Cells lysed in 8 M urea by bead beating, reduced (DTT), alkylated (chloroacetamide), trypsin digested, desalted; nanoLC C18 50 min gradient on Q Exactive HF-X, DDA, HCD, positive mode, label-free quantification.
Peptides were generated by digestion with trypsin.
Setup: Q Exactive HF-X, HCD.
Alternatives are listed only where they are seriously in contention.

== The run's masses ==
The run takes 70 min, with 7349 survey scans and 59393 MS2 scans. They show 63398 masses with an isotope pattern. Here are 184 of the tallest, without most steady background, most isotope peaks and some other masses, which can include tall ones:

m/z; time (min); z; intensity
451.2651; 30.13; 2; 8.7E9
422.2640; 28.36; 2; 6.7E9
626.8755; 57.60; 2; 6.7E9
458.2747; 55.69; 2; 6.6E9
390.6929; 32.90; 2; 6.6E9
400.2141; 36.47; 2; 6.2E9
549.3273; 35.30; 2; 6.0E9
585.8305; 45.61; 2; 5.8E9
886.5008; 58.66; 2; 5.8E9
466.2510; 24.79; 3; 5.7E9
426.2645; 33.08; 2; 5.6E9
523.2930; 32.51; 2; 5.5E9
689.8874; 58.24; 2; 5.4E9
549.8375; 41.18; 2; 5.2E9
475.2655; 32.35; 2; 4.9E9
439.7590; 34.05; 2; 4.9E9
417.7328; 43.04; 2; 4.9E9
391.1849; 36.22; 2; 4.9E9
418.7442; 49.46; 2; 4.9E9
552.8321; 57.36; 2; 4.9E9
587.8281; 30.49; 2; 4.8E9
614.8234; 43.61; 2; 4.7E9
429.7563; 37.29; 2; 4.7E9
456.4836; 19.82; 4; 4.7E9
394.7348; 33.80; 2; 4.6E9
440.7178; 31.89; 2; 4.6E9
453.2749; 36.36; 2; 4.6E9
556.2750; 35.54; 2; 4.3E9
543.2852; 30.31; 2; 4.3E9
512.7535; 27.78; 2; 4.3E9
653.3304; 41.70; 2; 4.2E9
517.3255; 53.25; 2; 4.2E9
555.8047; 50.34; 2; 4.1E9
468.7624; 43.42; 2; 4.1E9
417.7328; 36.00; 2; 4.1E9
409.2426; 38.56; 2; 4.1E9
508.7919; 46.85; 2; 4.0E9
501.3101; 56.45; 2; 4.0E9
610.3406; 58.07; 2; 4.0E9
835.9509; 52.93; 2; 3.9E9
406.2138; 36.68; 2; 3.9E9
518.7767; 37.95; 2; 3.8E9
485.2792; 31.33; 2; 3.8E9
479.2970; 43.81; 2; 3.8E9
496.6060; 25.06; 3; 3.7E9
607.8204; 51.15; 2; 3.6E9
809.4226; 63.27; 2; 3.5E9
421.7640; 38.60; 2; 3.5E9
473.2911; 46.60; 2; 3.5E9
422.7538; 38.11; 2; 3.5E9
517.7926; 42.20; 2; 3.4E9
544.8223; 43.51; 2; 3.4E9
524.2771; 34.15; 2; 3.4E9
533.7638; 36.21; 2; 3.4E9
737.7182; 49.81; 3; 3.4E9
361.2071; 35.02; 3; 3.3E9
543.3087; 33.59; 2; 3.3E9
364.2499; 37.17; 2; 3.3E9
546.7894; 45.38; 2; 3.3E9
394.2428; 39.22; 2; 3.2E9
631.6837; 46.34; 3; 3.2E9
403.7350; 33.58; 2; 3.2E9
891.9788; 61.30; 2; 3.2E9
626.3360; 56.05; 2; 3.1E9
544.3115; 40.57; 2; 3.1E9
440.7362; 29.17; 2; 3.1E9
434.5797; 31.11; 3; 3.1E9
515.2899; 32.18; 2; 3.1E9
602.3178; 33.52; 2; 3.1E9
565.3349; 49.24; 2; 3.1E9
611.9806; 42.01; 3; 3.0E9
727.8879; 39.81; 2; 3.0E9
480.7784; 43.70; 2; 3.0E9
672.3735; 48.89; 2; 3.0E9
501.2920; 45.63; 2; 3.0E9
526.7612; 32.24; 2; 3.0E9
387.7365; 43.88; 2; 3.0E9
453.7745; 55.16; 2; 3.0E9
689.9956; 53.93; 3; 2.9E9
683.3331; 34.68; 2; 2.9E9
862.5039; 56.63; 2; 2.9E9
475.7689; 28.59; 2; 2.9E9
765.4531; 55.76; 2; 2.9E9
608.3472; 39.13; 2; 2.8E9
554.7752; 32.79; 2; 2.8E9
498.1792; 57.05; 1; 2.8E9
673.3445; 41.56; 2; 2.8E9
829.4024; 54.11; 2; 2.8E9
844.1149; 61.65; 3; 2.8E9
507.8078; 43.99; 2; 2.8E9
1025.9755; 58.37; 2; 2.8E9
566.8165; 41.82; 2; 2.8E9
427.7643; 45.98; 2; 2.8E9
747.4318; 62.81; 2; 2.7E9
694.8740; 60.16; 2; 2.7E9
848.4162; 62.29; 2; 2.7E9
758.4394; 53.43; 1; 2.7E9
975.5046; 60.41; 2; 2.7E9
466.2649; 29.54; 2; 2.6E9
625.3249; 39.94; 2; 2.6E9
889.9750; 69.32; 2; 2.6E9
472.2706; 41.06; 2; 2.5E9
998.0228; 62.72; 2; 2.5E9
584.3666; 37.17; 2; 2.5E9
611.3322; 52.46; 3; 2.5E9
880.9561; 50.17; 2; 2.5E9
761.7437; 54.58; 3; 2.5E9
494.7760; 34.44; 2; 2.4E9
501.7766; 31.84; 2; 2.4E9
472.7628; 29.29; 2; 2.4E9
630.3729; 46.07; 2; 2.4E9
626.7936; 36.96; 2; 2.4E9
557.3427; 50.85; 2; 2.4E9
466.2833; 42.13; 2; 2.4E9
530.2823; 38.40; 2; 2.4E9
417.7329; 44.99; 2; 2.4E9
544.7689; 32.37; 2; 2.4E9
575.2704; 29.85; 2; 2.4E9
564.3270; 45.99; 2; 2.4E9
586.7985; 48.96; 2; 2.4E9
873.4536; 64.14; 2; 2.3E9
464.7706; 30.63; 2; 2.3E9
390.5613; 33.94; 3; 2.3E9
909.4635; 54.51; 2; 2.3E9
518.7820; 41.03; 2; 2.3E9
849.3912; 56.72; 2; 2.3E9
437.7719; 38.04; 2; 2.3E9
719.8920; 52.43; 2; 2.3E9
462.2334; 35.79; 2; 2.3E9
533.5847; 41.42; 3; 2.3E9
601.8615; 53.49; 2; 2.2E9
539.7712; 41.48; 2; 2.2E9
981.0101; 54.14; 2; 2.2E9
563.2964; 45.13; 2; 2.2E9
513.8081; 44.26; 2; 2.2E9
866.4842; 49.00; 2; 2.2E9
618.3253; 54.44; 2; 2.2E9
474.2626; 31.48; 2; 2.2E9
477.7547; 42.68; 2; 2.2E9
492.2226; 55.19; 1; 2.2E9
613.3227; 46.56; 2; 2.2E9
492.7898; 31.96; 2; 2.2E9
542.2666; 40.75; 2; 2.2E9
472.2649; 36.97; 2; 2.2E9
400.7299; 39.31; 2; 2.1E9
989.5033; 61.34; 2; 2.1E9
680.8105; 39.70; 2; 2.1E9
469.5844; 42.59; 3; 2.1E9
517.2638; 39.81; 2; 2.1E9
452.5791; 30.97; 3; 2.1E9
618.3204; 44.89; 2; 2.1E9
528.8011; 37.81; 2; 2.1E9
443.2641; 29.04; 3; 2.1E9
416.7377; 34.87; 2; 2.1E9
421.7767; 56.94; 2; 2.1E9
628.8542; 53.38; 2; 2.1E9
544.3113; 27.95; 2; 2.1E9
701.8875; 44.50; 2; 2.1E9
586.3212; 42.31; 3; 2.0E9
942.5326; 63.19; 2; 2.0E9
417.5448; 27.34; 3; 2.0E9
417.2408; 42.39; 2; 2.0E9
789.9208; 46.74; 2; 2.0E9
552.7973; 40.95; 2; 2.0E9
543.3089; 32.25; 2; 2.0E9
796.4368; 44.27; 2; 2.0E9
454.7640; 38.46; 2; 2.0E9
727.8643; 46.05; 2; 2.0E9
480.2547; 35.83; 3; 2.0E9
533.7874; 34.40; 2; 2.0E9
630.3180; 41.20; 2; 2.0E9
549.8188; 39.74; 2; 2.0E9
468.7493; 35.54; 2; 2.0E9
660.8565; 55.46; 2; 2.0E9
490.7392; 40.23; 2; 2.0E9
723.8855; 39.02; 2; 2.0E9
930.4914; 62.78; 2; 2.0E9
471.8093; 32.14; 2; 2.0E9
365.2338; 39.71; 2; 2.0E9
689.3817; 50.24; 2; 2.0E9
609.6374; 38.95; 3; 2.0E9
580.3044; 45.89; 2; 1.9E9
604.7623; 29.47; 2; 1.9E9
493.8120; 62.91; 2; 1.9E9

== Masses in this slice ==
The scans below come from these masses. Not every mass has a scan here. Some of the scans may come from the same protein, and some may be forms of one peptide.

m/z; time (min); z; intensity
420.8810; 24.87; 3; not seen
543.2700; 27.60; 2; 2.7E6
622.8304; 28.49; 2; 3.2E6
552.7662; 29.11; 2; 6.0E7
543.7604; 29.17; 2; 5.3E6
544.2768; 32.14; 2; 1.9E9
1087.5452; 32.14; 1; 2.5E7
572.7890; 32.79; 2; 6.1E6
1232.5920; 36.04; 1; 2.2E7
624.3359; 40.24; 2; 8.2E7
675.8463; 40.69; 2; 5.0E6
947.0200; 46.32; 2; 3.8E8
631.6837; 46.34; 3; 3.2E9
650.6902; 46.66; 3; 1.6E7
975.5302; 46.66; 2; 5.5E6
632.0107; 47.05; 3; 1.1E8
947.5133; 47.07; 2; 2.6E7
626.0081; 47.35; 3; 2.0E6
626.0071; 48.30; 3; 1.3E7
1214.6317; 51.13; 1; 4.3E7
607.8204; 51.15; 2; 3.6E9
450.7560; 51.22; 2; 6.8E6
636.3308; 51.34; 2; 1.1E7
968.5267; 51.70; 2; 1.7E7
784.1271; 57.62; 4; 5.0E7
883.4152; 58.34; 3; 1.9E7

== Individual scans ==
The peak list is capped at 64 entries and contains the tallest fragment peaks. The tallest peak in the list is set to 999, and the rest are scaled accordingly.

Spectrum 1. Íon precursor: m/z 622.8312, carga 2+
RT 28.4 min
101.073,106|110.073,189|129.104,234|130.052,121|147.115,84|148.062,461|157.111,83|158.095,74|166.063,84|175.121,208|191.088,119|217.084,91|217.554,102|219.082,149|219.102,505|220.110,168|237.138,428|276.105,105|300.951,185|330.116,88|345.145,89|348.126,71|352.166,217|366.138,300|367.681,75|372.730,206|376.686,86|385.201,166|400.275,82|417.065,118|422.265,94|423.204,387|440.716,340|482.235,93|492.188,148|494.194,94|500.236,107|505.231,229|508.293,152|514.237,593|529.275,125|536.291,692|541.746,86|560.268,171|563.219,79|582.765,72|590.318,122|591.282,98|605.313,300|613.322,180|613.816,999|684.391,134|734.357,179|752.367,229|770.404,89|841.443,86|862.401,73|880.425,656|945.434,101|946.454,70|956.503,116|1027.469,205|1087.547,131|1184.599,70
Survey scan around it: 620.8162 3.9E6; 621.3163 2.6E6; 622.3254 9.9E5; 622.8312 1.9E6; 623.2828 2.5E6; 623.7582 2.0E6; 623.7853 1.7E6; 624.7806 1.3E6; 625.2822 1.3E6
Peak assignments: 175.121 y1; 684.391 y7; 956.503 y10; 1087.547 y11; 560.268 b5; 770.404 b7; 841.443 b8; 157.111 y1-H2O; 158.095 y1-NH3; 385.201 y4-H2O; 613.322 prec-H2O²⁺; 613.816 prec-NH3²⁺
Likeliest peptide: RMSANPIANGGR at M+1
ID confidence: 90%
Alternative assignments: n/a

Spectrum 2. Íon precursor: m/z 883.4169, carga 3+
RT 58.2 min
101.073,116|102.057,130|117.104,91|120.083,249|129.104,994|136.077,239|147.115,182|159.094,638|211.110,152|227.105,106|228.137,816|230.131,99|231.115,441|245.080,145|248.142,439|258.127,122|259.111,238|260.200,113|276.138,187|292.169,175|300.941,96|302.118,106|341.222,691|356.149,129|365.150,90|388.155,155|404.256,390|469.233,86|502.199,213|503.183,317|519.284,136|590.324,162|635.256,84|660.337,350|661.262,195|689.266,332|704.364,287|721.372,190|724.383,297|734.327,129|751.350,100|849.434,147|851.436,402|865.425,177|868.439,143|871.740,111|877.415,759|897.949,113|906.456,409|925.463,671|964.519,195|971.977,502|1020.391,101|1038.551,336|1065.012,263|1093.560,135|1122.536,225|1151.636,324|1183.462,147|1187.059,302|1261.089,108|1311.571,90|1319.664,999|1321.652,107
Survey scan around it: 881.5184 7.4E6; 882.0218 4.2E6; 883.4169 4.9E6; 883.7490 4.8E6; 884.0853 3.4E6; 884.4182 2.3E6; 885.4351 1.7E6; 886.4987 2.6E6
Peak assignments: 147.115 y1; 260.200 y2; 404.256 y4; 519.284 y5; 590.324 y6; 704.364 y7; 851.436 y8; 964.519 y9; 1093.560 y10; 1319.664 y12; 660.337 y12²⁺; 724.383 y13²⁺; 849.434 y15²⁺; 906.456 y16²⁺; 971.977 y17²⁺; 1065.012 y18²⁺; 1122.536 y19²⁺; 1187.059 y20²⁺; 276.138 b2; 129.104 y1-H2O; 897.949 y16-NH3²⁺; 258.127 b2-H2O; 259.111 b2-NH3; 388.155 b3-NH3; 502.199 b4-H2O; 503.183 b4-NH3; 689.266 b5-NH3; 1183.462 b9-H2O; 1311.571 b10-H2O; 101.073 a1; 248.142 a2; 877.415 prec-H2O³⁺; 227.105 internal-PE; 245.080 internal-ED; 292.169 internal-YK; 302.118 internal-DW; 356.149 internal-PEE; 365.150 internal-NSY; 469.233 internal-PEEL; 102.057 E immonium; 120.083 F immonium; 136.077 Y immonium; 159.094 W immonium
Likeliest peptide: QFEDWMNSYKPEELFNADGSLK
ID confidence: 99%
Alternative assignments: n/a

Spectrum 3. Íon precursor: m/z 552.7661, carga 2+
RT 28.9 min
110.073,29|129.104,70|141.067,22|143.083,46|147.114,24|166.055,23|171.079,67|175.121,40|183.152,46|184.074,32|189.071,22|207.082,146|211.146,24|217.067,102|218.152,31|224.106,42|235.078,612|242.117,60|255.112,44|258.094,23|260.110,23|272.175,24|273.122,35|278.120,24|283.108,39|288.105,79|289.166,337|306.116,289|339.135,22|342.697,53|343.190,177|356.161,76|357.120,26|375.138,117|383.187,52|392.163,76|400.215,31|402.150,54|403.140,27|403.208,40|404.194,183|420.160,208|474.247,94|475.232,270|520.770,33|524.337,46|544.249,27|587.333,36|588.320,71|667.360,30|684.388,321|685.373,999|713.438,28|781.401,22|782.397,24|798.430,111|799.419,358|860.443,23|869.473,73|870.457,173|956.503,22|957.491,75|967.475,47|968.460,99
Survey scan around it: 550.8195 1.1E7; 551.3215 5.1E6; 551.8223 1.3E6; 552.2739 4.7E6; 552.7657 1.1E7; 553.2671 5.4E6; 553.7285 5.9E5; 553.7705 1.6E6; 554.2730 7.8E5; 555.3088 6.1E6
Peak assignments: 175.121 y1; 289.166 y3; 404.194 y4; 475.232 y5; 588.320 y6; 685.373 y7; 343.190 y7²⁺; 799.419 y8; 400.215 y8²⁺; 870.457 y9; 957.491 y10; 235.078 b2; 306.116 b3; 420.160 b4; 782.397 y8-NH3; 171.079 b2-CH4SO; 217.067 b2-H2O; 242.117 b3-CH4SO; 288.105 b3-H2O; 356.161 b4-CH4SO; 402.150 b4-H2O; 207.082 a2; 278.120 a3; 392.163 a4; 520.770 prec-CH4SO²⁺; 544.249 prec-NH3²⁺; 183.152 internal-PI-CO; 211.146 internal-PI; 255.112 internal-SAN-H2O; 273.122 internal-SAN
Likeliest peptide: M(+15.99)SANPIAN(+0.98)GGR
ID confidence: 99%
Alternative assignments: n/a

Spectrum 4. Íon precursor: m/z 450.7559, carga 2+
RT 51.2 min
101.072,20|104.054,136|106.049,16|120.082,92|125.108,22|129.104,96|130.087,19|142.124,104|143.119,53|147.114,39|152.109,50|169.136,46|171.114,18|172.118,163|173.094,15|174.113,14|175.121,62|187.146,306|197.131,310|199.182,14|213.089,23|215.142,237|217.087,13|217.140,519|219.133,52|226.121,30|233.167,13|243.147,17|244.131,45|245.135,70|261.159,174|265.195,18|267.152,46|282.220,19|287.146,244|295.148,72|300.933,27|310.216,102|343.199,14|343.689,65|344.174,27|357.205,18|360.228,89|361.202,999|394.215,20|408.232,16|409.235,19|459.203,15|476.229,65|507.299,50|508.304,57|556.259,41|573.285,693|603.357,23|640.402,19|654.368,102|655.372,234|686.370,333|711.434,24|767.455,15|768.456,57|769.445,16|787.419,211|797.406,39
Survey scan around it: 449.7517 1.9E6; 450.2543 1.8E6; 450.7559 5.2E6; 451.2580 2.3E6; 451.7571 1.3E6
Peak assignments: 175.121 y1; 361.202 y2; 476.229 y3; 573.285 y4; 287.146 y4²⁺; 686.370 y5; 343.689 y5²⁺; 787.419 y6; 394.215 y6²⁺; 215.142 b2; 344.174 y2-NH3; 459.203 y3-NH3; 556.259 y4-NH3; 197.131 b2-H2O; 310.216 b3-H2O; 187.146 a2; 213.089 internal-PD
Likeliest peptide: LTLPDWR
ID confidence: 99%
Alternative assignments: n/a

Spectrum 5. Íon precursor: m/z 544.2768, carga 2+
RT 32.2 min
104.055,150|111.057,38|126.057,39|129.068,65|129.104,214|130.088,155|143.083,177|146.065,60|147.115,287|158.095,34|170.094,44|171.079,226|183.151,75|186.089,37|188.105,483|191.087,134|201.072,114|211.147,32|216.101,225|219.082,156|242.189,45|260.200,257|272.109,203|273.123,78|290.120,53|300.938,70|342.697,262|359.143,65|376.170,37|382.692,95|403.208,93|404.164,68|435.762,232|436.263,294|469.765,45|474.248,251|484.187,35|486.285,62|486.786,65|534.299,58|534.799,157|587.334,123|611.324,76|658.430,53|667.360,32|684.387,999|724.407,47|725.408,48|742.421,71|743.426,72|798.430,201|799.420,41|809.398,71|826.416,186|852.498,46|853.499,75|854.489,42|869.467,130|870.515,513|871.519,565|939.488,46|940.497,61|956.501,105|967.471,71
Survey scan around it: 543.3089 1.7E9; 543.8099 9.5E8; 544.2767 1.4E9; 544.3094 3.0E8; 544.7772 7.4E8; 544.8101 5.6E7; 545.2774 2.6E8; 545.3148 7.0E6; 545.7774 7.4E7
Peak assignments: 403.208 y4; 474.248 y5; 587.334 y6; 684.387 y7; 342.697 y7²⁺; 798.430 y8; 869.467 y9; 956.501 y10; 219.082 b2; 290.120 b3; 404.164 b4; 158.095 y1-NH3; 667.360 y7-NH3; 201.072 b2-H2O; 272.109 b3-H2O; 484.187 b5-NH3; 191.087 a2; 376.170 a4; 273.123 internal-SAN; 104.055 M immonium
Likeliest peptide: MSANPIANGGR
ID confidence: 99%
Alternative assignments: n/a

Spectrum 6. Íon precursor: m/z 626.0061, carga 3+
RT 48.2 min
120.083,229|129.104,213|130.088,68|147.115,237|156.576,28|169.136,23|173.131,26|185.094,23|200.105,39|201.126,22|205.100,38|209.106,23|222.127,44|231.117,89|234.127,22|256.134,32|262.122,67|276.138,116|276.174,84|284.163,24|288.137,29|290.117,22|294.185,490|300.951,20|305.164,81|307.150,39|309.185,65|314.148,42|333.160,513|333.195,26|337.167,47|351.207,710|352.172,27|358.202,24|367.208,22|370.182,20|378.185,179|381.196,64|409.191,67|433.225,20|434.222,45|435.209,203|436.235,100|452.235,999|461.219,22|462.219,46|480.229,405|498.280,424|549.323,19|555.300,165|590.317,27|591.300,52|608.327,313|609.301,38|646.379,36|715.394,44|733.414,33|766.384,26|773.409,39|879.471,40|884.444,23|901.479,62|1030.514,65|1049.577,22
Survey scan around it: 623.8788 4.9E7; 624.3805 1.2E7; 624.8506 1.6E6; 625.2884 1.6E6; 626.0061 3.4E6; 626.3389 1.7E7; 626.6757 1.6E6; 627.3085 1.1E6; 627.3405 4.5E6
Peak assignments: 147.115 y1; 773.409 y7; 901.479 y8; 1030.514 y9; 209.106 b2; 337.167 b3; 436.235 b4; 646.379 b6; 733.414 b7; 367.208 b7²⁺; 129.104 y1-H2O; 130.088 y1-NH3; 884.444 y8-NH3; 715.394 b7-H2O; 358.202 b7-H2O²⁺
Likeliest peptide: AHQVPLSLEQN(-17.03)DLSTLK
ID confidence: 30%
Alternative assignments: AHQVPLSLEQ(-17.03)NDLSTLK 5%

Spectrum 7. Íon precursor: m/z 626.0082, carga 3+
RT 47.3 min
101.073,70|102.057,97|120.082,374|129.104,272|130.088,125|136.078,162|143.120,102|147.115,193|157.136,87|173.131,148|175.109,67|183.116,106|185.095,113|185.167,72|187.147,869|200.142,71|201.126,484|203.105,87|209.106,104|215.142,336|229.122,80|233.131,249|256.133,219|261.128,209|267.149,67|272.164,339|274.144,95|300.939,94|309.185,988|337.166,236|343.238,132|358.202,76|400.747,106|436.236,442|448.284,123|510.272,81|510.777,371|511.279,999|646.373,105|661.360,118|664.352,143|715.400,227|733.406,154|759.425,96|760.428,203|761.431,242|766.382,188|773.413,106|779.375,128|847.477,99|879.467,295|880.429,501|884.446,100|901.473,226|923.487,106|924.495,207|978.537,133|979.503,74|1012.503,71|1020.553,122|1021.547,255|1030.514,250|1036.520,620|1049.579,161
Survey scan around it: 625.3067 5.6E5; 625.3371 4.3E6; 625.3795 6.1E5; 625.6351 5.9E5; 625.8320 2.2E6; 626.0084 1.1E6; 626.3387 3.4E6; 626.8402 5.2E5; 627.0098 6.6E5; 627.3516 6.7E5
Peak assignments: 147.115 y1; 448.284 y4; 773.413 y7; 901.473 y8; 1030.514 y9; 209.106 b2; 337.166 b3; 436.236 b4; 267.149 b5²⁺; 646.373 b6; 733.406 b7; 129.104 y1-H2O; 130.088 y1-NH3; 343.238 y3-H2O; 884.446 y8-NH3; 1012.503 y9-H2O; 715.400 b7-H2O; 358.202 b7-H2O²⁺; 101.073 Q immonium; 102.057 E immonium
Likeliest peptide: AHQVPLSLEQN(-17.03)DLSTLK
ID confidence: 60%
Alternative assignments: AHQVPLSLEQ(-17.03)NDLSTLK 10%

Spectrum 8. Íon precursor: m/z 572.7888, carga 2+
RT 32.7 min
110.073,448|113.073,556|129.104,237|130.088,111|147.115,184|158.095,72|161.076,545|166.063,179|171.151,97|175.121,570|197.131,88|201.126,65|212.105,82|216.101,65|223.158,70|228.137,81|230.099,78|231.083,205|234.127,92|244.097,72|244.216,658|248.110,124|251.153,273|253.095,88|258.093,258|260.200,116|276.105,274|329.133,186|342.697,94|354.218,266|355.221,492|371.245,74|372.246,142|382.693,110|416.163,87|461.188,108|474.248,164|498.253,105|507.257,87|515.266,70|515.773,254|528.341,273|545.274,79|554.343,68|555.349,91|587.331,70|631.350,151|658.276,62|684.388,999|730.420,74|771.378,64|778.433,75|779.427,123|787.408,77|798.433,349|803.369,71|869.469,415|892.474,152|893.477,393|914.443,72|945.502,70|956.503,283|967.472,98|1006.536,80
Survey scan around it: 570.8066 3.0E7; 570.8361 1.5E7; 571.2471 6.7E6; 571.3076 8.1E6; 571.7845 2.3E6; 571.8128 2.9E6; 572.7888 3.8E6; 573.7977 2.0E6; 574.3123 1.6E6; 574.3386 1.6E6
Relative to scan 5, the neutral mass is about 57.02 Da heavier. The peaks in common include scan 5's y5, y6, y7, y7²⁺, y8, y9 and y10. Shifted by that mass: scan 5's b2 to 276.105, b4 to 461.188.
Peak assignments: 175.121 y1; 474.248 y5; 587.331 y6; 684.388 y7; 342.697 y7²⁺; 798.433 y8; 869.469 y9; 956.503 y10; 276.105 b2; 461.188 b4; 158.095 y1-NH3; 258.093 b2-H2O; 329.133 b3-H2O; 161.076 a1; 248.110 a2
Likeliest peptide: (+57.02)-MSANPIANGGR
ID confidence: 60%
Alternative assignments: M(+57.02)SANPIANGGR 15%

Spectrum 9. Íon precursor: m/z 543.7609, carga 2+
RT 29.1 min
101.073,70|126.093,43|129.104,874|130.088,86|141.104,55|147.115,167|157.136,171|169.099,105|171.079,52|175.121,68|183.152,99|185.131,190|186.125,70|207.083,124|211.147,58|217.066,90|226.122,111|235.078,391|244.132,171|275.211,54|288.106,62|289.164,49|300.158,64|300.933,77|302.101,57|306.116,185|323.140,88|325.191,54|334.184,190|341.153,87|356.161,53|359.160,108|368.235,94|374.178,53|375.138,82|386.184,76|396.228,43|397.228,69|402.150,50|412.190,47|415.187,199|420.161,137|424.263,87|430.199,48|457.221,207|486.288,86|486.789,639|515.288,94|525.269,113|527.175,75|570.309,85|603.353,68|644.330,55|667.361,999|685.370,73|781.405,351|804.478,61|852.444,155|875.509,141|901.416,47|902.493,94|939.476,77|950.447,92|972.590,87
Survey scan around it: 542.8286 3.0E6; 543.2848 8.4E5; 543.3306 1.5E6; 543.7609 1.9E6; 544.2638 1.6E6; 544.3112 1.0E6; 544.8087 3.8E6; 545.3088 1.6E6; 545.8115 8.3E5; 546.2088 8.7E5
Compared with scan 3, this peptide measures about 18.01 Da lighter. The peaks in common include scan 3's b2, b3, b4, y1 and y3. Moved by the same mass, divided by the ion's charge: that scan's y4 to 386.184, y5 to 457.221, y6 to 570.309, y7 to 667.361, y7²⁺ to 334.184.
Peak assignments: 175.121 y1; 289.164 y3; 386.184 y4; 457.221 y5; 570.309 y6; 667.361 y7; 334.184 y7²⁺; 781.405 y8; 852.444 y9; 939.476 y10; 235.078 b2; 306.116 b3; 420.161 b4; 171.079 b2-CH4SO; 217.066 b2-H2O; 288.106 b3-H2O; 356.161 b4-CH4SO; 402.150 b4-H2O; 207.083 a2; 325.191 internal-NPI; 396.228 internal-ANPI
Likeliest peptide: M(+15.99)SANPIAN(-17.03)GGR
ID confidence: 75%
Alternative assignments: n/a

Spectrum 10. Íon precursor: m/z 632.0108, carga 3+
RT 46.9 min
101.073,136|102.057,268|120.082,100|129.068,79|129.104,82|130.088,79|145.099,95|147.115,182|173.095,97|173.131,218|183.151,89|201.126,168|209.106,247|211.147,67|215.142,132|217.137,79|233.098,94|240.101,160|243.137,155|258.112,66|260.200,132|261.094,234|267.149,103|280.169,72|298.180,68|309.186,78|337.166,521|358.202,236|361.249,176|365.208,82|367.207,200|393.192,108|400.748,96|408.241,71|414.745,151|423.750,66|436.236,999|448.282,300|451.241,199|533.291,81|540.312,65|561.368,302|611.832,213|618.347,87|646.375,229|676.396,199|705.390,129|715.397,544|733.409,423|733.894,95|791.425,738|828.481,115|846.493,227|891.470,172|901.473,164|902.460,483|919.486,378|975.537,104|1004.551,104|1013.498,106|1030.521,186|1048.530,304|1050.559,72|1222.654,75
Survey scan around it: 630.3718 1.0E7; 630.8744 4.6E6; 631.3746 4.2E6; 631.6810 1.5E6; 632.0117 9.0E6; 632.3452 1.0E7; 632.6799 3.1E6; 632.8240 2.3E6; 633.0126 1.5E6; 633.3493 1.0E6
Peak assignments: 147.115 y1; 260.200 y2; 361.249 y3; 448.282 y4; 561.368 y5; 676.396 y6; 791.425 y7; 919.486 y8; 1048.530 y9; 209.106 b2; 337.166 b3; 436.236 b4; 533.291 b5; 267.149 b5²⁺; 646.375 b6; 733.409 b7; 367.207 b7²⁺; 846.493 b8; 423.750 b8²⁺; 975.537 b9; 129.104 y1-H2O; 130.088 y1-NH3; 901.473 y8-H2O; 902.460 y8-NH3; 451.241 y8-H2O²⁺; 1030.521 y9-H2O; 715.397 b7-H2O; 358.202 b7-H2O²⁺; 828.481 b8-H2O; 414.745 b8-H2O²⁺; 408.241 a4; 173.131 internal-LS-CO; 183.151 internal-PL-CO; 201.126 internal-LS; 211.147 internal-PL; 215.142 internal-TL; 240.101 internal-EQ-H2O; 243.137 internal-LE; 258.112 internal-EQ; 280.169 internal-PLS-H2O; 298.180 internal-PLS; 540.312 internal-PLSLE; 101.073 Q immonium; 102.057 E immonium
Likeliest peptide: AHQVPLSLEQN(+0.98)DLSTLK
ID confidence: 99%
Alternative assignments: n/a

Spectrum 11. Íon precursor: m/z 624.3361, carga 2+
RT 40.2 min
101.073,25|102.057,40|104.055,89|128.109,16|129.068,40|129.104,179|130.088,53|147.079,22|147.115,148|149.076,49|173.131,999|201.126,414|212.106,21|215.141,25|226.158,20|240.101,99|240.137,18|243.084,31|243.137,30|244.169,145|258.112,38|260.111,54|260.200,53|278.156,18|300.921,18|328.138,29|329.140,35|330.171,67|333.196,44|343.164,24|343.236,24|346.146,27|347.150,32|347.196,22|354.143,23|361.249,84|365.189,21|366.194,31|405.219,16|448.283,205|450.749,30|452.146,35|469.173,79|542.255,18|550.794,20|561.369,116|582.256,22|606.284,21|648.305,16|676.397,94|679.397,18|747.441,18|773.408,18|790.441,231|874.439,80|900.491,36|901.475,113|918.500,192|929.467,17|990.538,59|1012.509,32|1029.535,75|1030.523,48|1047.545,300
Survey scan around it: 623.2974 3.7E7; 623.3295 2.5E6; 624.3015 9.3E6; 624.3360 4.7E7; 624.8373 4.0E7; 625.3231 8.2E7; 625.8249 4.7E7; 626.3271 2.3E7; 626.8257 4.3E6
Against scan 10, this peptide measures about 646.35 Da lighter. Shared peaks include that scan's y1, y2, y3, y4, y5 and y6.
Peak assignments: 147.115 y1; 260.200 y2; 361.249 y3; 448.283 y4; 561.369 y5; 676.397 y6; 790.441 y7; 918.500 y8; 1047.545 y9; 201.126 b2; 330.171 b3; 129.104 y1-H2O; 130.088 y1-NH3; 343.236 y3-H2O; 773.408 y7-NH3; 900.491 y8-H2O; 901.475 y8-NH3; 450.749 y8-H2O²⁺; 1029.535 y9-H2O; 1030.523 y9-NH3; 173.131 a2; 215.141 internal-TL; 240.101 internal-EQ-H2O; 243.137 internal-LE; 258.112 internal-EQ; 343.164 internal-NDL; 101.073 Q immonium; 102.057 E immonium
Likeliest peptide: SLEQNDLSTLK
ID confidence: 99%
Alternative assignments: n/a

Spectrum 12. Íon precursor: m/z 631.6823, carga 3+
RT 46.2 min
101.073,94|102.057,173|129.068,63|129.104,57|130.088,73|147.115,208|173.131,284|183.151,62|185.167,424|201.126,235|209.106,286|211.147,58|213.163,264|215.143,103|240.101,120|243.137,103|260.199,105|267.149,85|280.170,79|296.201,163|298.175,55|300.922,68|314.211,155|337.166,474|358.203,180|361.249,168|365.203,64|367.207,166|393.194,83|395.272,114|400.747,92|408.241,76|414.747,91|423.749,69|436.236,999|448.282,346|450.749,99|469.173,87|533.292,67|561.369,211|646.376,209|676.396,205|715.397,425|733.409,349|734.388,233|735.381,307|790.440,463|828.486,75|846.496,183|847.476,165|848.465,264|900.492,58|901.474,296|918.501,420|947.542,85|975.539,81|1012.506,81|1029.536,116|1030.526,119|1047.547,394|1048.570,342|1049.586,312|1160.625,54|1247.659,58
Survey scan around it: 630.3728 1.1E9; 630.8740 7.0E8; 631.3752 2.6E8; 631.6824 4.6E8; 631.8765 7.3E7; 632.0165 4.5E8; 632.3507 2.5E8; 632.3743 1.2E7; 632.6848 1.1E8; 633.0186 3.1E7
Compared with scan 10, the neutral mass is about 0.99 Da lighter. Shared peaks include scan 10's b8²⁺, b9, y1, y2, y3, y4, y5 and y6. Shifted by that mass: scan 10's y7 to 790.440, y8 to 918.501, y9 to 1047.547.
Peak assignments: 147.115 y1; 260.199 y2; 361.249 y3; 448.282 y4; 561.369 y5; 676.396 y6; 790.440 y7; 918.501 y8; 1047.547 y9; 1160.625 y10; 1247.659 y11; 209.106 b2; 337.166 b3; 436.236 b4; 533.292 b5; 267.149 b5²⁺; 646.376 b6; 733.409 b7; 367.207 b7²⁺; 846.496 b8; 423.749 b8²⁺; 975.539 b9; 129.104 y1-H2O; 130.088 y1-NH3; 900.492 y8-H2O; 901.474 y8-NH3; 450.749 y8-H2O²⁺; 1029.536 y9-H2O; 1030.526 y9-NH3; 715.397 b7-H2O; 358.203 b7-H2O²⁺; 828.486 b8-H2O; 414.747 b8-H2O²⁺; 408.241 a4; 947.542 a9; 173.131 internal-LS-CO; 183.151 internal-PL-CO; 201.126 internal-LS; 211.147 internal-PL; 215.143 internal-TL; 243.137 internal-LE; 296.201 internal-LSL-H2O; 314.211 internal-LSL; 101.073 Q immonium; 102.057 E immonium
Likeliest peptide: AHQVPLSLEQNDLSTLK
ID confidence: 99%
Alternative assignments: n/a

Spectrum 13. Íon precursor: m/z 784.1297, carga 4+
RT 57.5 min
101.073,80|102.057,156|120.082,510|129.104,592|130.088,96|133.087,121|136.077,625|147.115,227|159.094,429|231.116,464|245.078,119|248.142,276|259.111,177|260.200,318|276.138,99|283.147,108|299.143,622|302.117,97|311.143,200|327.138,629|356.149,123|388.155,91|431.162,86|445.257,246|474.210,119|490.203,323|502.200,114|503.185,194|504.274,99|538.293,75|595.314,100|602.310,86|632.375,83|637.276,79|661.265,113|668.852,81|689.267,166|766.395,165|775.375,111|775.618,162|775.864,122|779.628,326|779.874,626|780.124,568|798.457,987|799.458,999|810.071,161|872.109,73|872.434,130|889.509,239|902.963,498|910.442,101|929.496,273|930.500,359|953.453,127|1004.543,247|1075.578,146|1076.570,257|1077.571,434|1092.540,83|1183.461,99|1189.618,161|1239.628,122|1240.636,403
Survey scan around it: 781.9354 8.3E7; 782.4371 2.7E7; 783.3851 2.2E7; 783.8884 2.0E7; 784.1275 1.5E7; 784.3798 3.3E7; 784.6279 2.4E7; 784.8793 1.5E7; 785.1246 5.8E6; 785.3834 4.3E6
Relative to scan 2, the neutral mass is about 485.26 Da heavier. The peaks in common include scan 2's b2, y1 and y2. Moved by the same mass, divided by the ion's charge: scan 2's y4 to 889.509 (y8 here), y5 to 1004.543 (y9 here), y6 to 1075.578 (y10 here), y7 to 1189.618 (y11 here), y12²⁺ to 902.963 (y16²⁺ here).
Peak assignments: 147.115 y1; 260.200 y2; 504.274 y4; 632.375 y5; 889.509 y8; 445.257 y8²⁺; 1004.543 y9; 1075.578 y10; 538.293 y10²⁺; 1189.618 y11; 595.314 y11²⁺; 668.852 y12²⁺; 902.963 y16²⁺; 602.310 y16³⁺; 766.395 y20³⁺; 810.071 y21³⁺; 910.442 y23³⁺; 953.453 y24³⁺; 276.138 b2; 129.104 y1-H2O; 130.088 y1-NH3; 259.111 b2-NH3; 388.155 b3-NH3; 502.200 b4-H2O; 503.185 b4-NH3; 689.267 b5-NH3; 1183.461 b9-H2O; 101.073 a1; 248.142 a2; 779.628 prec-H2O⁴⁺; 779.874 prec-NH3⁴⁺; 245.078 internal-ED; 302.117 internal-DW; 356.149 internal-PEE; 431.162 internal-EDW; 102.057 E immonium; 120.082 F immonium; 136.077 Y immonium; 159.094 W immonium; 780.124 prec-NH3⁴⁺ M+1
Likeliest peptide: QFEDWMNSYKPEELFNADGSLKDELK
ID confidence: 99%
Alternative assignments: n/a
Probable second peptide in the scan: YYYFMPNGIELR [z=2] - 327.138 b2; 490.203 b3; 637.276 b4; 798.457 y7; 929.496 y8; 1076.570 y9; 1239.628 y10

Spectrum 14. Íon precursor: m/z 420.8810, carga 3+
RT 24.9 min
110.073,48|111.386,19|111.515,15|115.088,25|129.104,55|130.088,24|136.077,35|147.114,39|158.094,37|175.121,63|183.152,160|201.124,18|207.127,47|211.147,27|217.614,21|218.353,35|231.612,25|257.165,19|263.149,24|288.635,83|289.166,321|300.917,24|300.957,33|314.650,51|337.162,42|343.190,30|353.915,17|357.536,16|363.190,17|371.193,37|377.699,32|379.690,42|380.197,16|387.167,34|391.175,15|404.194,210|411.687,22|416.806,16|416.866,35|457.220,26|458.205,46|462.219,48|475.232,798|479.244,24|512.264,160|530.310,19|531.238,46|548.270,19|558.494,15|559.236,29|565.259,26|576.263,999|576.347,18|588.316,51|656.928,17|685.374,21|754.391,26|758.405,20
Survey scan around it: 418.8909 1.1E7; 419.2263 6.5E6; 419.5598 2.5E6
Against scan 3, this peptide measures about 156.10 Da heavier. Shared peaks include that scan's y1, y3, y4, y5, y6, y7 and y7²⁺. Shifted by that mass: scan 3's b3 to 462.219 (b4 here), b4 to 576.263 (b5 here).
Peak assignments: 175.121 y1; 289.166 y3; 404.194 y4; 475.232 y5; 588.316 y6; 685.374 y7; 343.190 y7²⁺; 479.244 y10²⁺; 462.219 b4; 231.612 b4²⁺; 576.263 b5; 288.635 b5²⁺; 337.162 b6²⁺; 158.094 y1-NH3; 387.167 y4-NH3; 458.205 y5-NH3; 512.264 b5-CH4SO; 559.236 b5-NH3; 548.270 a5; 183.152 internal-PI-CO; 211.147 internal-PI
Likeliest peptide: RM(+15.99)SANPIAN(+0.98)GGR
ID confidence: 99%
Alternative assignments: n/a

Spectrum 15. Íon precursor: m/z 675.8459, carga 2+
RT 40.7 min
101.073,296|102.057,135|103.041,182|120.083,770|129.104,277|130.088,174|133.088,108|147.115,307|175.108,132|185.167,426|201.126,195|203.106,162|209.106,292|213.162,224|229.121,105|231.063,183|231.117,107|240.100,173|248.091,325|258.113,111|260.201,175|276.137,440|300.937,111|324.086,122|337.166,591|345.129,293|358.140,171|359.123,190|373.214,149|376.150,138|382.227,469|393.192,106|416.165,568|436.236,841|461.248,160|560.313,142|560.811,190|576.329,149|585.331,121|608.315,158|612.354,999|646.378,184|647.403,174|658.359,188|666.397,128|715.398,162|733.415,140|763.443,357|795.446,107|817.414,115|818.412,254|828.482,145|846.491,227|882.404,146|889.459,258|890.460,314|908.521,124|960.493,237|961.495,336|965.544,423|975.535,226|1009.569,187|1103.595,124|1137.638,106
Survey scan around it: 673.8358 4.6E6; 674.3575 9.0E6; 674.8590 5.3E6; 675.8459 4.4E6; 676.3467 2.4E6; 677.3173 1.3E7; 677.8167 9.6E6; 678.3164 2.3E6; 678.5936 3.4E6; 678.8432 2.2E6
Compared with scan 12, the neutral mass is about 542.35 Da lighter. Recurring here: that scan's b2, b3, b4, b6, b7, b8 and b9. Shifted by that mass: scan 12's y7 to 248.091 (y2 here), y8 to 376.150 (y3 here).
Peak assignments: 248.091 y2; 376.150 y3; 209.106 b2; 337.166 b3; 436.236 b4; 646.378 b6; 733.415 b7; 846.491 b8; 975.535 b9; 1103.595 b10; 231.063 y2-NH3; 358.140 y3-H2O; 359.123 y3-NH3; 715.398 b7-H2O; 828.482 b8-H2O; 101.073 Q immonium; 102.057 E immonium
Likeliest peptide: AHQVPLSLEQND
ID confidence: 99%
Alternative assignments: n/a

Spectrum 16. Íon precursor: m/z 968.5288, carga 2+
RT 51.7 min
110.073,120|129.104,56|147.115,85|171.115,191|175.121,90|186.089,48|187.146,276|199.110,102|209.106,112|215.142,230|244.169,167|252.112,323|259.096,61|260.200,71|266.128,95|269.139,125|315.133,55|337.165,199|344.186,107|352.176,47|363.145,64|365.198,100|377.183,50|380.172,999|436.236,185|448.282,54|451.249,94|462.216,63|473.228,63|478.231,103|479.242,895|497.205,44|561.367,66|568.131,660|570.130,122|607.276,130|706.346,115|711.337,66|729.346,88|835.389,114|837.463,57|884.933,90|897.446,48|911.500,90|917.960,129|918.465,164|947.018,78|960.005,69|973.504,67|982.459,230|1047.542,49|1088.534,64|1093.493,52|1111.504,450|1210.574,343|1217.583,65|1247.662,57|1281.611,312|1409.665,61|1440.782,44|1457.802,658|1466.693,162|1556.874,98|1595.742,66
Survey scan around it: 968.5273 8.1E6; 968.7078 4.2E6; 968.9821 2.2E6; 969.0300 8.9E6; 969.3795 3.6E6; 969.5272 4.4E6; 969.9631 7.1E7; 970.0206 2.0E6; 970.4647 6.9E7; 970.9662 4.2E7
Against scan 12, this peptide measures about 43.02 Da heavier. The peaks in common include scan 12's y1, y2, y4, y5, y9 and y11. Shifted by that mass: that scan's b4 to 479.242.
Peak assignments: 147.115 y1; 260.200 y2; 448.282 y4; 561.367 y5; 1047.542 y9; 1247.662 y11; 1457.802 y13; 1556.874 y14; 911.500 y16²⁺; 252.112 b2; 380.172 b3; 479.242 b4; 129.104 y1-H2O; 1440.782 y13-NH3; 363.145 b3-NH3; 462.216 b4-NH3; 352.176 a3; 451.249 a4; 960.005 prec-NH3²⁺; 365.198 internal-HQV; 110.073 H immonium
Likeliest peptide: (+43.01)-AHQVPLSLEQNDLSTLK
ID confidence: 90%
Alternative assignments: n/a

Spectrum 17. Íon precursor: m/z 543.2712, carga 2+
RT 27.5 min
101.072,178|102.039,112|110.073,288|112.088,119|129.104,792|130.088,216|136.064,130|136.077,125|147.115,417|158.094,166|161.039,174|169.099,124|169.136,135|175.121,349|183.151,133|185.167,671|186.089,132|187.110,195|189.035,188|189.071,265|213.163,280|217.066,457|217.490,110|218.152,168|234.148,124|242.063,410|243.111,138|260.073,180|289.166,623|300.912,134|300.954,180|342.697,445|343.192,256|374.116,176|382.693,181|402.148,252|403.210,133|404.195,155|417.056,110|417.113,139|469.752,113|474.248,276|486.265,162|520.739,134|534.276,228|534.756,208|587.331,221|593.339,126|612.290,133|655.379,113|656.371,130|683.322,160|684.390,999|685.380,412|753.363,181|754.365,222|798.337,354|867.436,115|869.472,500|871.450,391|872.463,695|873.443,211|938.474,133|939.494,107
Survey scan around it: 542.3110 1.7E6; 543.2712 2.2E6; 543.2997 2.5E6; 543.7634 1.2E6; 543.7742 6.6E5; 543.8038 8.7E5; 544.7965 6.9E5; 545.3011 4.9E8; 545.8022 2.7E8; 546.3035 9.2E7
Compared with scan 5, the neutral mass is about 2.01 Da lighter. Shared peaks include scan 5's y4, y5, y6, y7, y7²⁺ and y9. Shifted by that mass: that scan's b2 to 217.066, b4 to 402.148.
Peak assignments: 175.121 y1; 289.166 y3; 403.210 y4; 474.248 y5; 587.331 y6; 684.390 y7; 342.697 y7²⁺; 869.472 y9; 469.752 y10²⁺; 217.066 b2; 402.148 b4; 612.290 b6; 683.322 b7; 158.094 y1-NH3; 189.071 a2; 534.756 prec-NH3²⁺; 243.111 internal-ANG; 112.088 R-NH3 immonium
Likeliest peptide: M(+15.99)S(-18.01)ANPIANGGR
ID confidence: 90%
Alternative assignments: n/a

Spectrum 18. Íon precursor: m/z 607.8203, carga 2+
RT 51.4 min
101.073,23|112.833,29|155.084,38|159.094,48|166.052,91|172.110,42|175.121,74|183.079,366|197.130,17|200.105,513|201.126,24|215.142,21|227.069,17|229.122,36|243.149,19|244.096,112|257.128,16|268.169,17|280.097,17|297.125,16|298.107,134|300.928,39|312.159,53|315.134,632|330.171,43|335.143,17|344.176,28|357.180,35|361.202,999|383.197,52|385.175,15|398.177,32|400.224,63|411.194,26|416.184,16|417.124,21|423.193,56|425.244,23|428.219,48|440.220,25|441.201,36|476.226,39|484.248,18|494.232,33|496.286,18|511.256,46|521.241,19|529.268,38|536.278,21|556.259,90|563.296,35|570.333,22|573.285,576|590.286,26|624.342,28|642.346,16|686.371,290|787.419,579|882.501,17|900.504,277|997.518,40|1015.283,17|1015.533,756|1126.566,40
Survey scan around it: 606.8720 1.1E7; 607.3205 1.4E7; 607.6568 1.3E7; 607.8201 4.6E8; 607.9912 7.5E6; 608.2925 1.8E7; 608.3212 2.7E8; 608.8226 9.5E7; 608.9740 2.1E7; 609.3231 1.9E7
Relative to scan 4, the neutral mass is about 314.13 Da heavier. Recurring here: scan 4's y1, y2, y3, y4, y5 and y6. Shifted by that mass: scan 4's b2 to 529.268 (b5 here).
Peak assignments: 175.121 y1; 361.202 y2; 476.226 y3; 573.285 y4; 686.371 y5; 787.419 y6; 900.504 y7; 1015.533 y8; 200.105 b2; 315.134 b3; 428.219 b4; 529.268 b5; 344.176 y2-NH3; 556.259 y4-NH3; 882.501 y7-H2O; 997.518 y8-H2O; 1126.566 y9-NH3; 563.296 y9-H2O²⁺; 183.079 b2-NH3; 297.125 b3-H2O; 298.107 b3-NH3; 411.194 b4-NH3; 511.256 b5-H2O; 624.342 b6-H2O; 172.110 a2; 400.224 a4; 197.130 internal-LT-H2O; 201.126 internal-DL-CO; 215.142 internal-LT; 229.122 internal-DL; 244.096 internal-QD; 312.159 internal-DLT-H2O; 330.171 internal-DLT; 357.180 internal-QDL; 101.073 Q immonium; 159.094 W immonium
Likeliest peptide: AQDLTLPDWR
ID confidence: 99%
Alternative assignments: n/a

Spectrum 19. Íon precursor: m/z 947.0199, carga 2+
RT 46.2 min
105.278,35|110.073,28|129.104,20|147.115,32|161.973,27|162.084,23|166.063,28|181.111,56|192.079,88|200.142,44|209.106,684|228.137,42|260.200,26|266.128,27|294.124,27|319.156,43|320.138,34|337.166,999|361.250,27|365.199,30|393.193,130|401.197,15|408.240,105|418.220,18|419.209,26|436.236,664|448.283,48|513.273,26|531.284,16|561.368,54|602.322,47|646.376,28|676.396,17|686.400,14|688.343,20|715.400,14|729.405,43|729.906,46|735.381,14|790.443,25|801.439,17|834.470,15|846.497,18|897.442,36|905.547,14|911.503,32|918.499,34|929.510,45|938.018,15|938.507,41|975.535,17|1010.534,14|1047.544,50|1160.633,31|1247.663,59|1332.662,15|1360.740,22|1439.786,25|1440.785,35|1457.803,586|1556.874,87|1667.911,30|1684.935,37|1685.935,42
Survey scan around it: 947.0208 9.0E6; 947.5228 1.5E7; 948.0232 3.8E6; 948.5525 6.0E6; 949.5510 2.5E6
The same neutral mass as scan 12, in a different charge state and at about the same time. Recurring here: that scan's y4, y5, y6, y7, y8, y9, y10 and y11.
Peak assignments: 147.115 y1; 260.200 y2; 361.250 y3; 448.283 y4; 561.368 y5; 676.396 y6; 790.443 y7; 918.499 y8; 1047.544 y9; 1160.633 y10; 1247.663 y11; 1360.740 y12; 1457.803 y13; 729.405 y13²⁺; 1556.874 y14; 1684.935 y15; 911.503 y16²⁺; 209.106 b2; 337.166 b3; 436.236 b4; 646.376 b6; 846.497 b8; 975.535 b9; 1332.662 b12; 129.104 y1-H2O; 1439.786 y13-H2O; 1440.785 y13-NH3; 1667.911 y15-NH3; 319.156 b3-H2O; 320.138 b3-NH3; 418.220 b4-H2O; 419.209 b4-NH3; 715.400 b7-H2O; 181.111 a2; 408.240 a4; 938.018 prec-H2O²⁺; 938.507 prec-NH3²⁺; 200.142 internal-QV-CO; 228.137 internal-QV; 266.128 internal-HQ; 365.199 internal-HQV; 110.073 H immonium; 729.906 y13²⁺ M+1; 1685.935 y15 M+1
Likeliest peptide: AHQVPLSLEQNDLSTLK
ID confidence: 99%
Alternative assignments: n/a

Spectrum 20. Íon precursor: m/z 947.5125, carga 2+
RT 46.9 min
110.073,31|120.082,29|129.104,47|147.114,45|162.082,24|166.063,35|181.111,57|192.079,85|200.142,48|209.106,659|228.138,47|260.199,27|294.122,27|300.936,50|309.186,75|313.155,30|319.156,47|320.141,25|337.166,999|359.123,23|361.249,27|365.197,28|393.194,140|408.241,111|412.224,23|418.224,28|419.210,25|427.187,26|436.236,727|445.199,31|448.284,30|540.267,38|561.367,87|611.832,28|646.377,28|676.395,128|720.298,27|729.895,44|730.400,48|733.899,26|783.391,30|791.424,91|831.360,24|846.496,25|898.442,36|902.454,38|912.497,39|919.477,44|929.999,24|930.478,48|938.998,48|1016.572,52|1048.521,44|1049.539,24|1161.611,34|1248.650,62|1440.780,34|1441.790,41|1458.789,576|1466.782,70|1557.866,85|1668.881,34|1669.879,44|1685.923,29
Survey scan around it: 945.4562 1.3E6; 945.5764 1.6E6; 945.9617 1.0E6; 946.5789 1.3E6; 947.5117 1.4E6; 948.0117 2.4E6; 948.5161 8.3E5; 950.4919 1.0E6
Same neutral mass as scan 10, in a different charge state and at about the same time. Shared peaks include that scan's y2, y3, y4, y5, y6, y7, y8 and y9.
Peak assignments: 147.114 y1; 260.199 y2; 361.249 y3; 448.284 y4; 561.367 y5; 676.395 y6; 791.424 y7; 919.477 y8; 1048.521 y9; 1161.611 y10; 1248.650 y11; 1458.789 y13; 729.895 y13²⁺; 1557.866 y14; 1685.923 y15; 209.106 b2; 337.166 b3; 436.236 b4; 646.377 b6; 846.496 b8; 129.104 y1-H2O; 902.454 y8-NH3; 1440.780 y13-H2O; 1668.881 y15-NH3; 319.156 b3-H2O; 320.141 b3-NH3; 418.224 b4-H2O; 419.210 b4-NH3; 181.111 a2; 408.241 a4; 938.998 prec-NH3²⁺; 200.142 internal-QV-CO; 228.138 internal-QV; 359.123 internal-QN(+0.98)D; 365.197 internal-HQV; 110.073 H immonium; 730.400 y13²⁺ M+1; 1441.790 y13-H2O M+1; 1669.879 y15-NH3 M+1
Likeliest peptide: AHQVPLSLEQN(+0.98)DLSTLK
ID confidence: 99%
Alternative assignments: n/a

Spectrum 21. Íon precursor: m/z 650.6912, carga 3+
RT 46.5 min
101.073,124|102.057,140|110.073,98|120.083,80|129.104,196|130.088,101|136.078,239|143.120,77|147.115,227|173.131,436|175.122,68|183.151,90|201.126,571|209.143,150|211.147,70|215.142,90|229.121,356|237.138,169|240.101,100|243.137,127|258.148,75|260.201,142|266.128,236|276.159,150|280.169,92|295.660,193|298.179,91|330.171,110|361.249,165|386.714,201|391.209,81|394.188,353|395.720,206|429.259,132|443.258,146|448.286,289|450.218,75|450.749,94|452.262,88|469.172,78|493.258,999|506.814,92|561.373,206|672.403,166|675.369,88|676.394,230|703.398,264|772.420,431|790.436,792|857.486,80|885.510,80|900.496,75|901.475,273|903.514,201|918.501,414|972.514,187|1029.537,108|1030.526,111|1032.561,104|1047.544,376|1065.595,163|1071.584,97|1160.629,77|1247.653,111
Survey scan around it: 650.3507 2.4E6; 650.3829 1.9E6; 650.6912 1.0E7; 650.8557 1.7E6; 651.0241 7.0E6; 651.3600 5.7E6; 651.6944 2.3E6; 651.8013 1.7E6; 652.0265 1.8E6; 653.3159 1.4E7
Relative to scan 19, this peptide measures about 57.03 Da heavier. The peaks in common include scan 19's y2, y3, y4, y5, y6, y8, y9 and y11. Moved by the same mass: scan 19's b2 to 266.128, b3 to 394.188, b4 to 493.258, b6 to 703.398, b8 to 903.514.
Peak assignments: 147.115 y1; 260.201 y2; 361.249 y3; 448.286 y4; 561.373 y5; 676.394 y6; 918.501 y8; 1047.544 y9; 1247.653 y11; 266.128 b2; 394.188 b3; 493.258 b4; 295.660 b5²⁺; 703.398 b6; 790.436 b7; 395.720 b7²⁺; 903.514 b8; 452.262 b8²⁺; 1032.561 b9; 1160.629 b10; 129.104 y1-H2O; 130.088 y1-NH3; 900.496 y8-H2O; 901.475 y8-NH3; 450.749 y8-H2O²⁺; 1029.537 y9-H2O; 1030.526 y9-NH3; 772.420 b7-H2O; 386.714 b7-H2O²⁺; 885.510 b8-H2O; 443.258 b8-H2O²⁺; 173.131 internal-LS-CO; 183.151 internal-PL-CO; 201.126 internal-LS; 211.147 internal-PL; 215.142 internal-TL; 229.121 internal-DL; 243.137 internal-LE; 280.169 internal-PLS-H2O; 298.179 internal-PLS; 330.171 internal-SLE; 101.073 Q immonium; 102.057 E immonium; 110.073 H immonium
Likeliest peptide: AH(+57.02)QVPLSLEQNDLSTLK
ID confidence: 50%
Alternative assignments: (+57.02)-AHQVPLSLEQNDLSTLK 20%

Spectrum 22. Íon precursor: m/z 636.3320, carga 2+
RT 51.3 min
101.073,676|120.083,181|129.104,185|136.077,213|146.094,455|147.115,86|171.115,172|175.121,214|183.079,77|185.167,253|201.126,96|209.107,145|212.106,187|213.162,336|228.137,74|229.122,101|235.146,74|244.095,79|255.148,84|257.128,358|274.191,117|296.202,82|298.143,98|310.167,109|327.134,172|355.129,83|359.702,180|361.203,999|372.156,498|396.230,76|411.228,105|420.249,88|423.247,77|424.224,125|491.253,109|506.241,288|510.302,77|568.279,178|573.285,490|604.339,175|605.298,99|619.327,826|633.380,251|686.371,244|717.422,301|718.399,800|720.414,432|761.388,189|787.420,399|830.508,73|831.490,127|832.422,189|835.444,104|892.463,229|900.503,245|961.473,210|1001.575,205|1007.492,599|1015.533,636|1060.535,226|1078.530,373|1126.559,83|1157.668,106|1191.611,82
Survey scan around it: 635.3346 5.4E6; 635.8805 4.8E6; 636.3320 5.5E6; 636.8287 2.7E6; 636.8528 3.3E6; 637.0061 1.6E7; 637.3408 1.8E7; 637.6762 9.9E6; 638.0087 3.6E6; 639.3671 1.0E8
Against scan 18, this peptide measures about 57.02 Da heavier. Recurring here: scan 18's y1, y2, y4, y5, y6, y7 and y8. Shifted by that mass: scan 18's b2 to 257.128, b3 to 372.156.
Peak assignments: 175.121 y1; 361.203 y2; 573.285 y4; 686.371 y5; 787.420 y6; 900.503 y7; 1015.533 y8; 257.128 b2; 372.156 b3; 1126.559 y9-NH3; 355.129 b3-NH3; 568.279 b5-H2O; 101.073 a1
Likeliest peptide: (+57.02)-AQDLTLPDWR
ID confidence: 70%
Alternative assignments: n/a

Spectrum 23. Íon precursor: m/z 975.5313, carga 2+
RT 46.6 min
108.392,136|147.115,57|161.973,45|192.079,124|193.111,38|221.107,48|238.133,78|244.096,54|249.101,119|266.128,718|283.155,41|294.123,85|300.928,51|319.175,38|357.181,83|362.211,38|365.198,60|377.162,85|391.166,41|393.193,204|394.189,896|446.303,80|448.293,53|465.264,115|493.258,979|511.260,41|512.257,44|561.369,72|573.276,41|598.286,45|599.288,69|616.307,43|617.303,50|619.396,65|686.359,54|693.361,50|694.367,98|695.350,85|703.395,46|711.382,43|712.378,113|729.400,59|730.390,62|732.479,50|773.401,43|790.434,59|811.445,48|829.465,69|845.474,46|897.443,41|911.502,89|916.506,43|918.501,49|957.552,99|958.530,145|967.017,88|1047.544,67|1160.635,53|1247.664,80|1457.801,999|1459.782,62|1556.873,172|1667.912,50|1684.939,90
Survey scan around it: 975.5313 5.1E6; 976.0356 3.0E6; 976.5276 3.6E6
Relative to scan 19, the neutral mass is about 57.02 Da heavier. Recurring here: scan 19's y9, y10, y11, y13, y13²⁺, y14, y15 and y16²⁺. Shifted by that mass: that scan's b2 to 266.128, b3 to 394.189, b4 to 493.258, b6 to 703.395.
Peak assignments: 147.115 y1; 561.369 y5; 918.501 y8; 1047.544 y9; 1160.635 y10; 1247.664 y11; 1457.801 y13; 729.400 y13²⁺; 1556.873 y14; 1684.939 y15; 911.502 y16²⁺; 266.128 b2; 394.189 b3; 493.258 b4; 703.395 b6; 790.434 b7; 695.350 b12²⁺; 1667.912 y15-NH3; 377.162 b3-NH3; 773.401 b7-NH3; 238.133 a2; 465.264 a4; 967.017 prec-NH3²⁺; 365.198 internal-HQV
Likeliest peptide: (+57.02)-AHQVPLSLEQNDLSTLK
ID confidence: 75%
Alternative assignments: AH(+57.02)QVPLSLEQNDLSTLK 10%

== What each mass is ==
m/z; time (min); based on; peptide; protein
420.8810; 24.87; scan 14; RM(+15.99)SANPIAN(+0.98)GGR; Phosphoketolase family protein (A0A9Q3SWF7)
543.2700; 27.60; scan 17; M(+15.99)S(-18.01)ANPIANGGR; Phosphoketolase family protein (A0A9Q3SWF7)
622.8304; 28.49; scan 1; RMSANPIANGGR at M+1; Phosphoketolase family protein (A0A9Q3SWF7)
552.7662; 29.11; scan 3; M(+15.99)SANPIAN(+0.98)GGR; Phosphoketolase family protein (A0A9Q3SWF7)
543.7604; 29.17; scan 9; M(+15.99)SANPIAN(-17.03)GGR (uncertain); Phosphoketolase family protein (A0A9Q3SWF7), if the peptide is right
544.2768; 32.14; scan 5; MSANPIANGGR; Phosphoketolase family protein (A0A9Q3SWF7)
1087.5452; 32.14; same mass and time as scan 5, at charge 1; MSANPIANGGR; Phosphoketolase family protein (A0A9Q3SWF7)
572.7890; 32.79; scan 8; (+57.02)-MSANPIANGGR (uncertain); Phosphoketolase family protein (A0A9Q3SWF7), if the peptide is right
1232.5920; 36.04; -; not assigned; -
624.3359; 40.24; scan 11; SLEQNDLSTLK; Phosphoketolase family protein (A0A9Q3SWF7)
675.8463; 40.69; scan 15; AHQVPLSLEQND; Phosphoketolase family protein (A0A9Q3SWF7)
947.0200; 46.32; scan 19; AHQVPLSLEQNDLSTLK; Phosphoketolase family protein (A0A9Q3SWF7)
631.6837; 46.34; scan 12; AHQVPLSLEQNDLSTLK; Phosphoketolase family protein (A0A9Q3SWF7)
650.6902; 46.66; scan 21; AH(+57.02)QVPLSLEQNDLSTLK (uncertain); Phosphoketolase family protein (A0A9Q3SWF7), if the peptide is right
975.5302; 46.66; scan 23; (+57.02)-AHQVPLSLEQNDLSTLK (site uncertain); Phosphoketolase family protein (A0A9Q3SWF7)
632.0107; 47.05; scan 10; AHQVPLSLEQN(+0.98)DLSTLK; Phosphoketolase family protein (A0A9Q3SWF7)
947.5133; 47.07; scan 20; AHQVPLSLEQN(+0.98)DLSTLK; Phosphoketolase family protein (A0A9Q3SWF7)
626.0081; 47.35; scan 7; AHQVPLSLEQN(-17.03)DLSTLK (uncertain); Phosphoketolase family protein (A0A9Q3SWF7), if the peptide is right
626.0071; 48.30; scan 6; AHQVPLSLEQN(-17.03)DLSTLK (only a guess); Phosphoketolase family protein (A0A9Q3SWF7), if the peptide is right
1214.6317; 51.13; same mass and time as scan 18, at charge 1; AQDLTLPDWR; Phosphoketolase family protein (A0A9Q3SWF7)
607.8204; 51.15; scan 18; AQDLTLPDWR; Phosphoketolase family protein (A0A9Q3SWF7)
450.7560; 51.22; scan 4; LTLPDWR; Phosphoketolase family protein (A0A9Q3SWF7)
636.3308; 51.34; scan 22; (+57.02)-AQDLTLPDWR (uncertain); Phosphoketolase family protein (A0A9Q3SWF7), if the peptide is right
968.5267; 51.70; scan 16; (+43.01)-AHQVPLSLEQNDLSTLK; Phosphoketolase family protein (A0A9Q3SWF7)
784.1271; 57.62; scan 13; QFEDWMNSYKPEELFNADGSLKDELK; Phosphoketolase family protein (A0A9Q3SWF7)
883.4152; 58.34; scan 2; QFEDWMNSYKPEELFNADGSLK; Phosphoketolase family protein (A0A9Q3SWF7)

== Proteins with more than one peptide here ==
- Scans 1, 2, 3, 4, 5, 10, 11, 12, 13, 14, 15, 16, 17, 18, 19, 20 and 23: 9 peptides of Phosphoketolase family protein (C122C_1576, A0A9Q3SWF7). These scans cover residues 314-356, 365-376 and 382-391 of its 817 residues. Scans 6, 7, 8, 9, 21 and 22 may belong here too.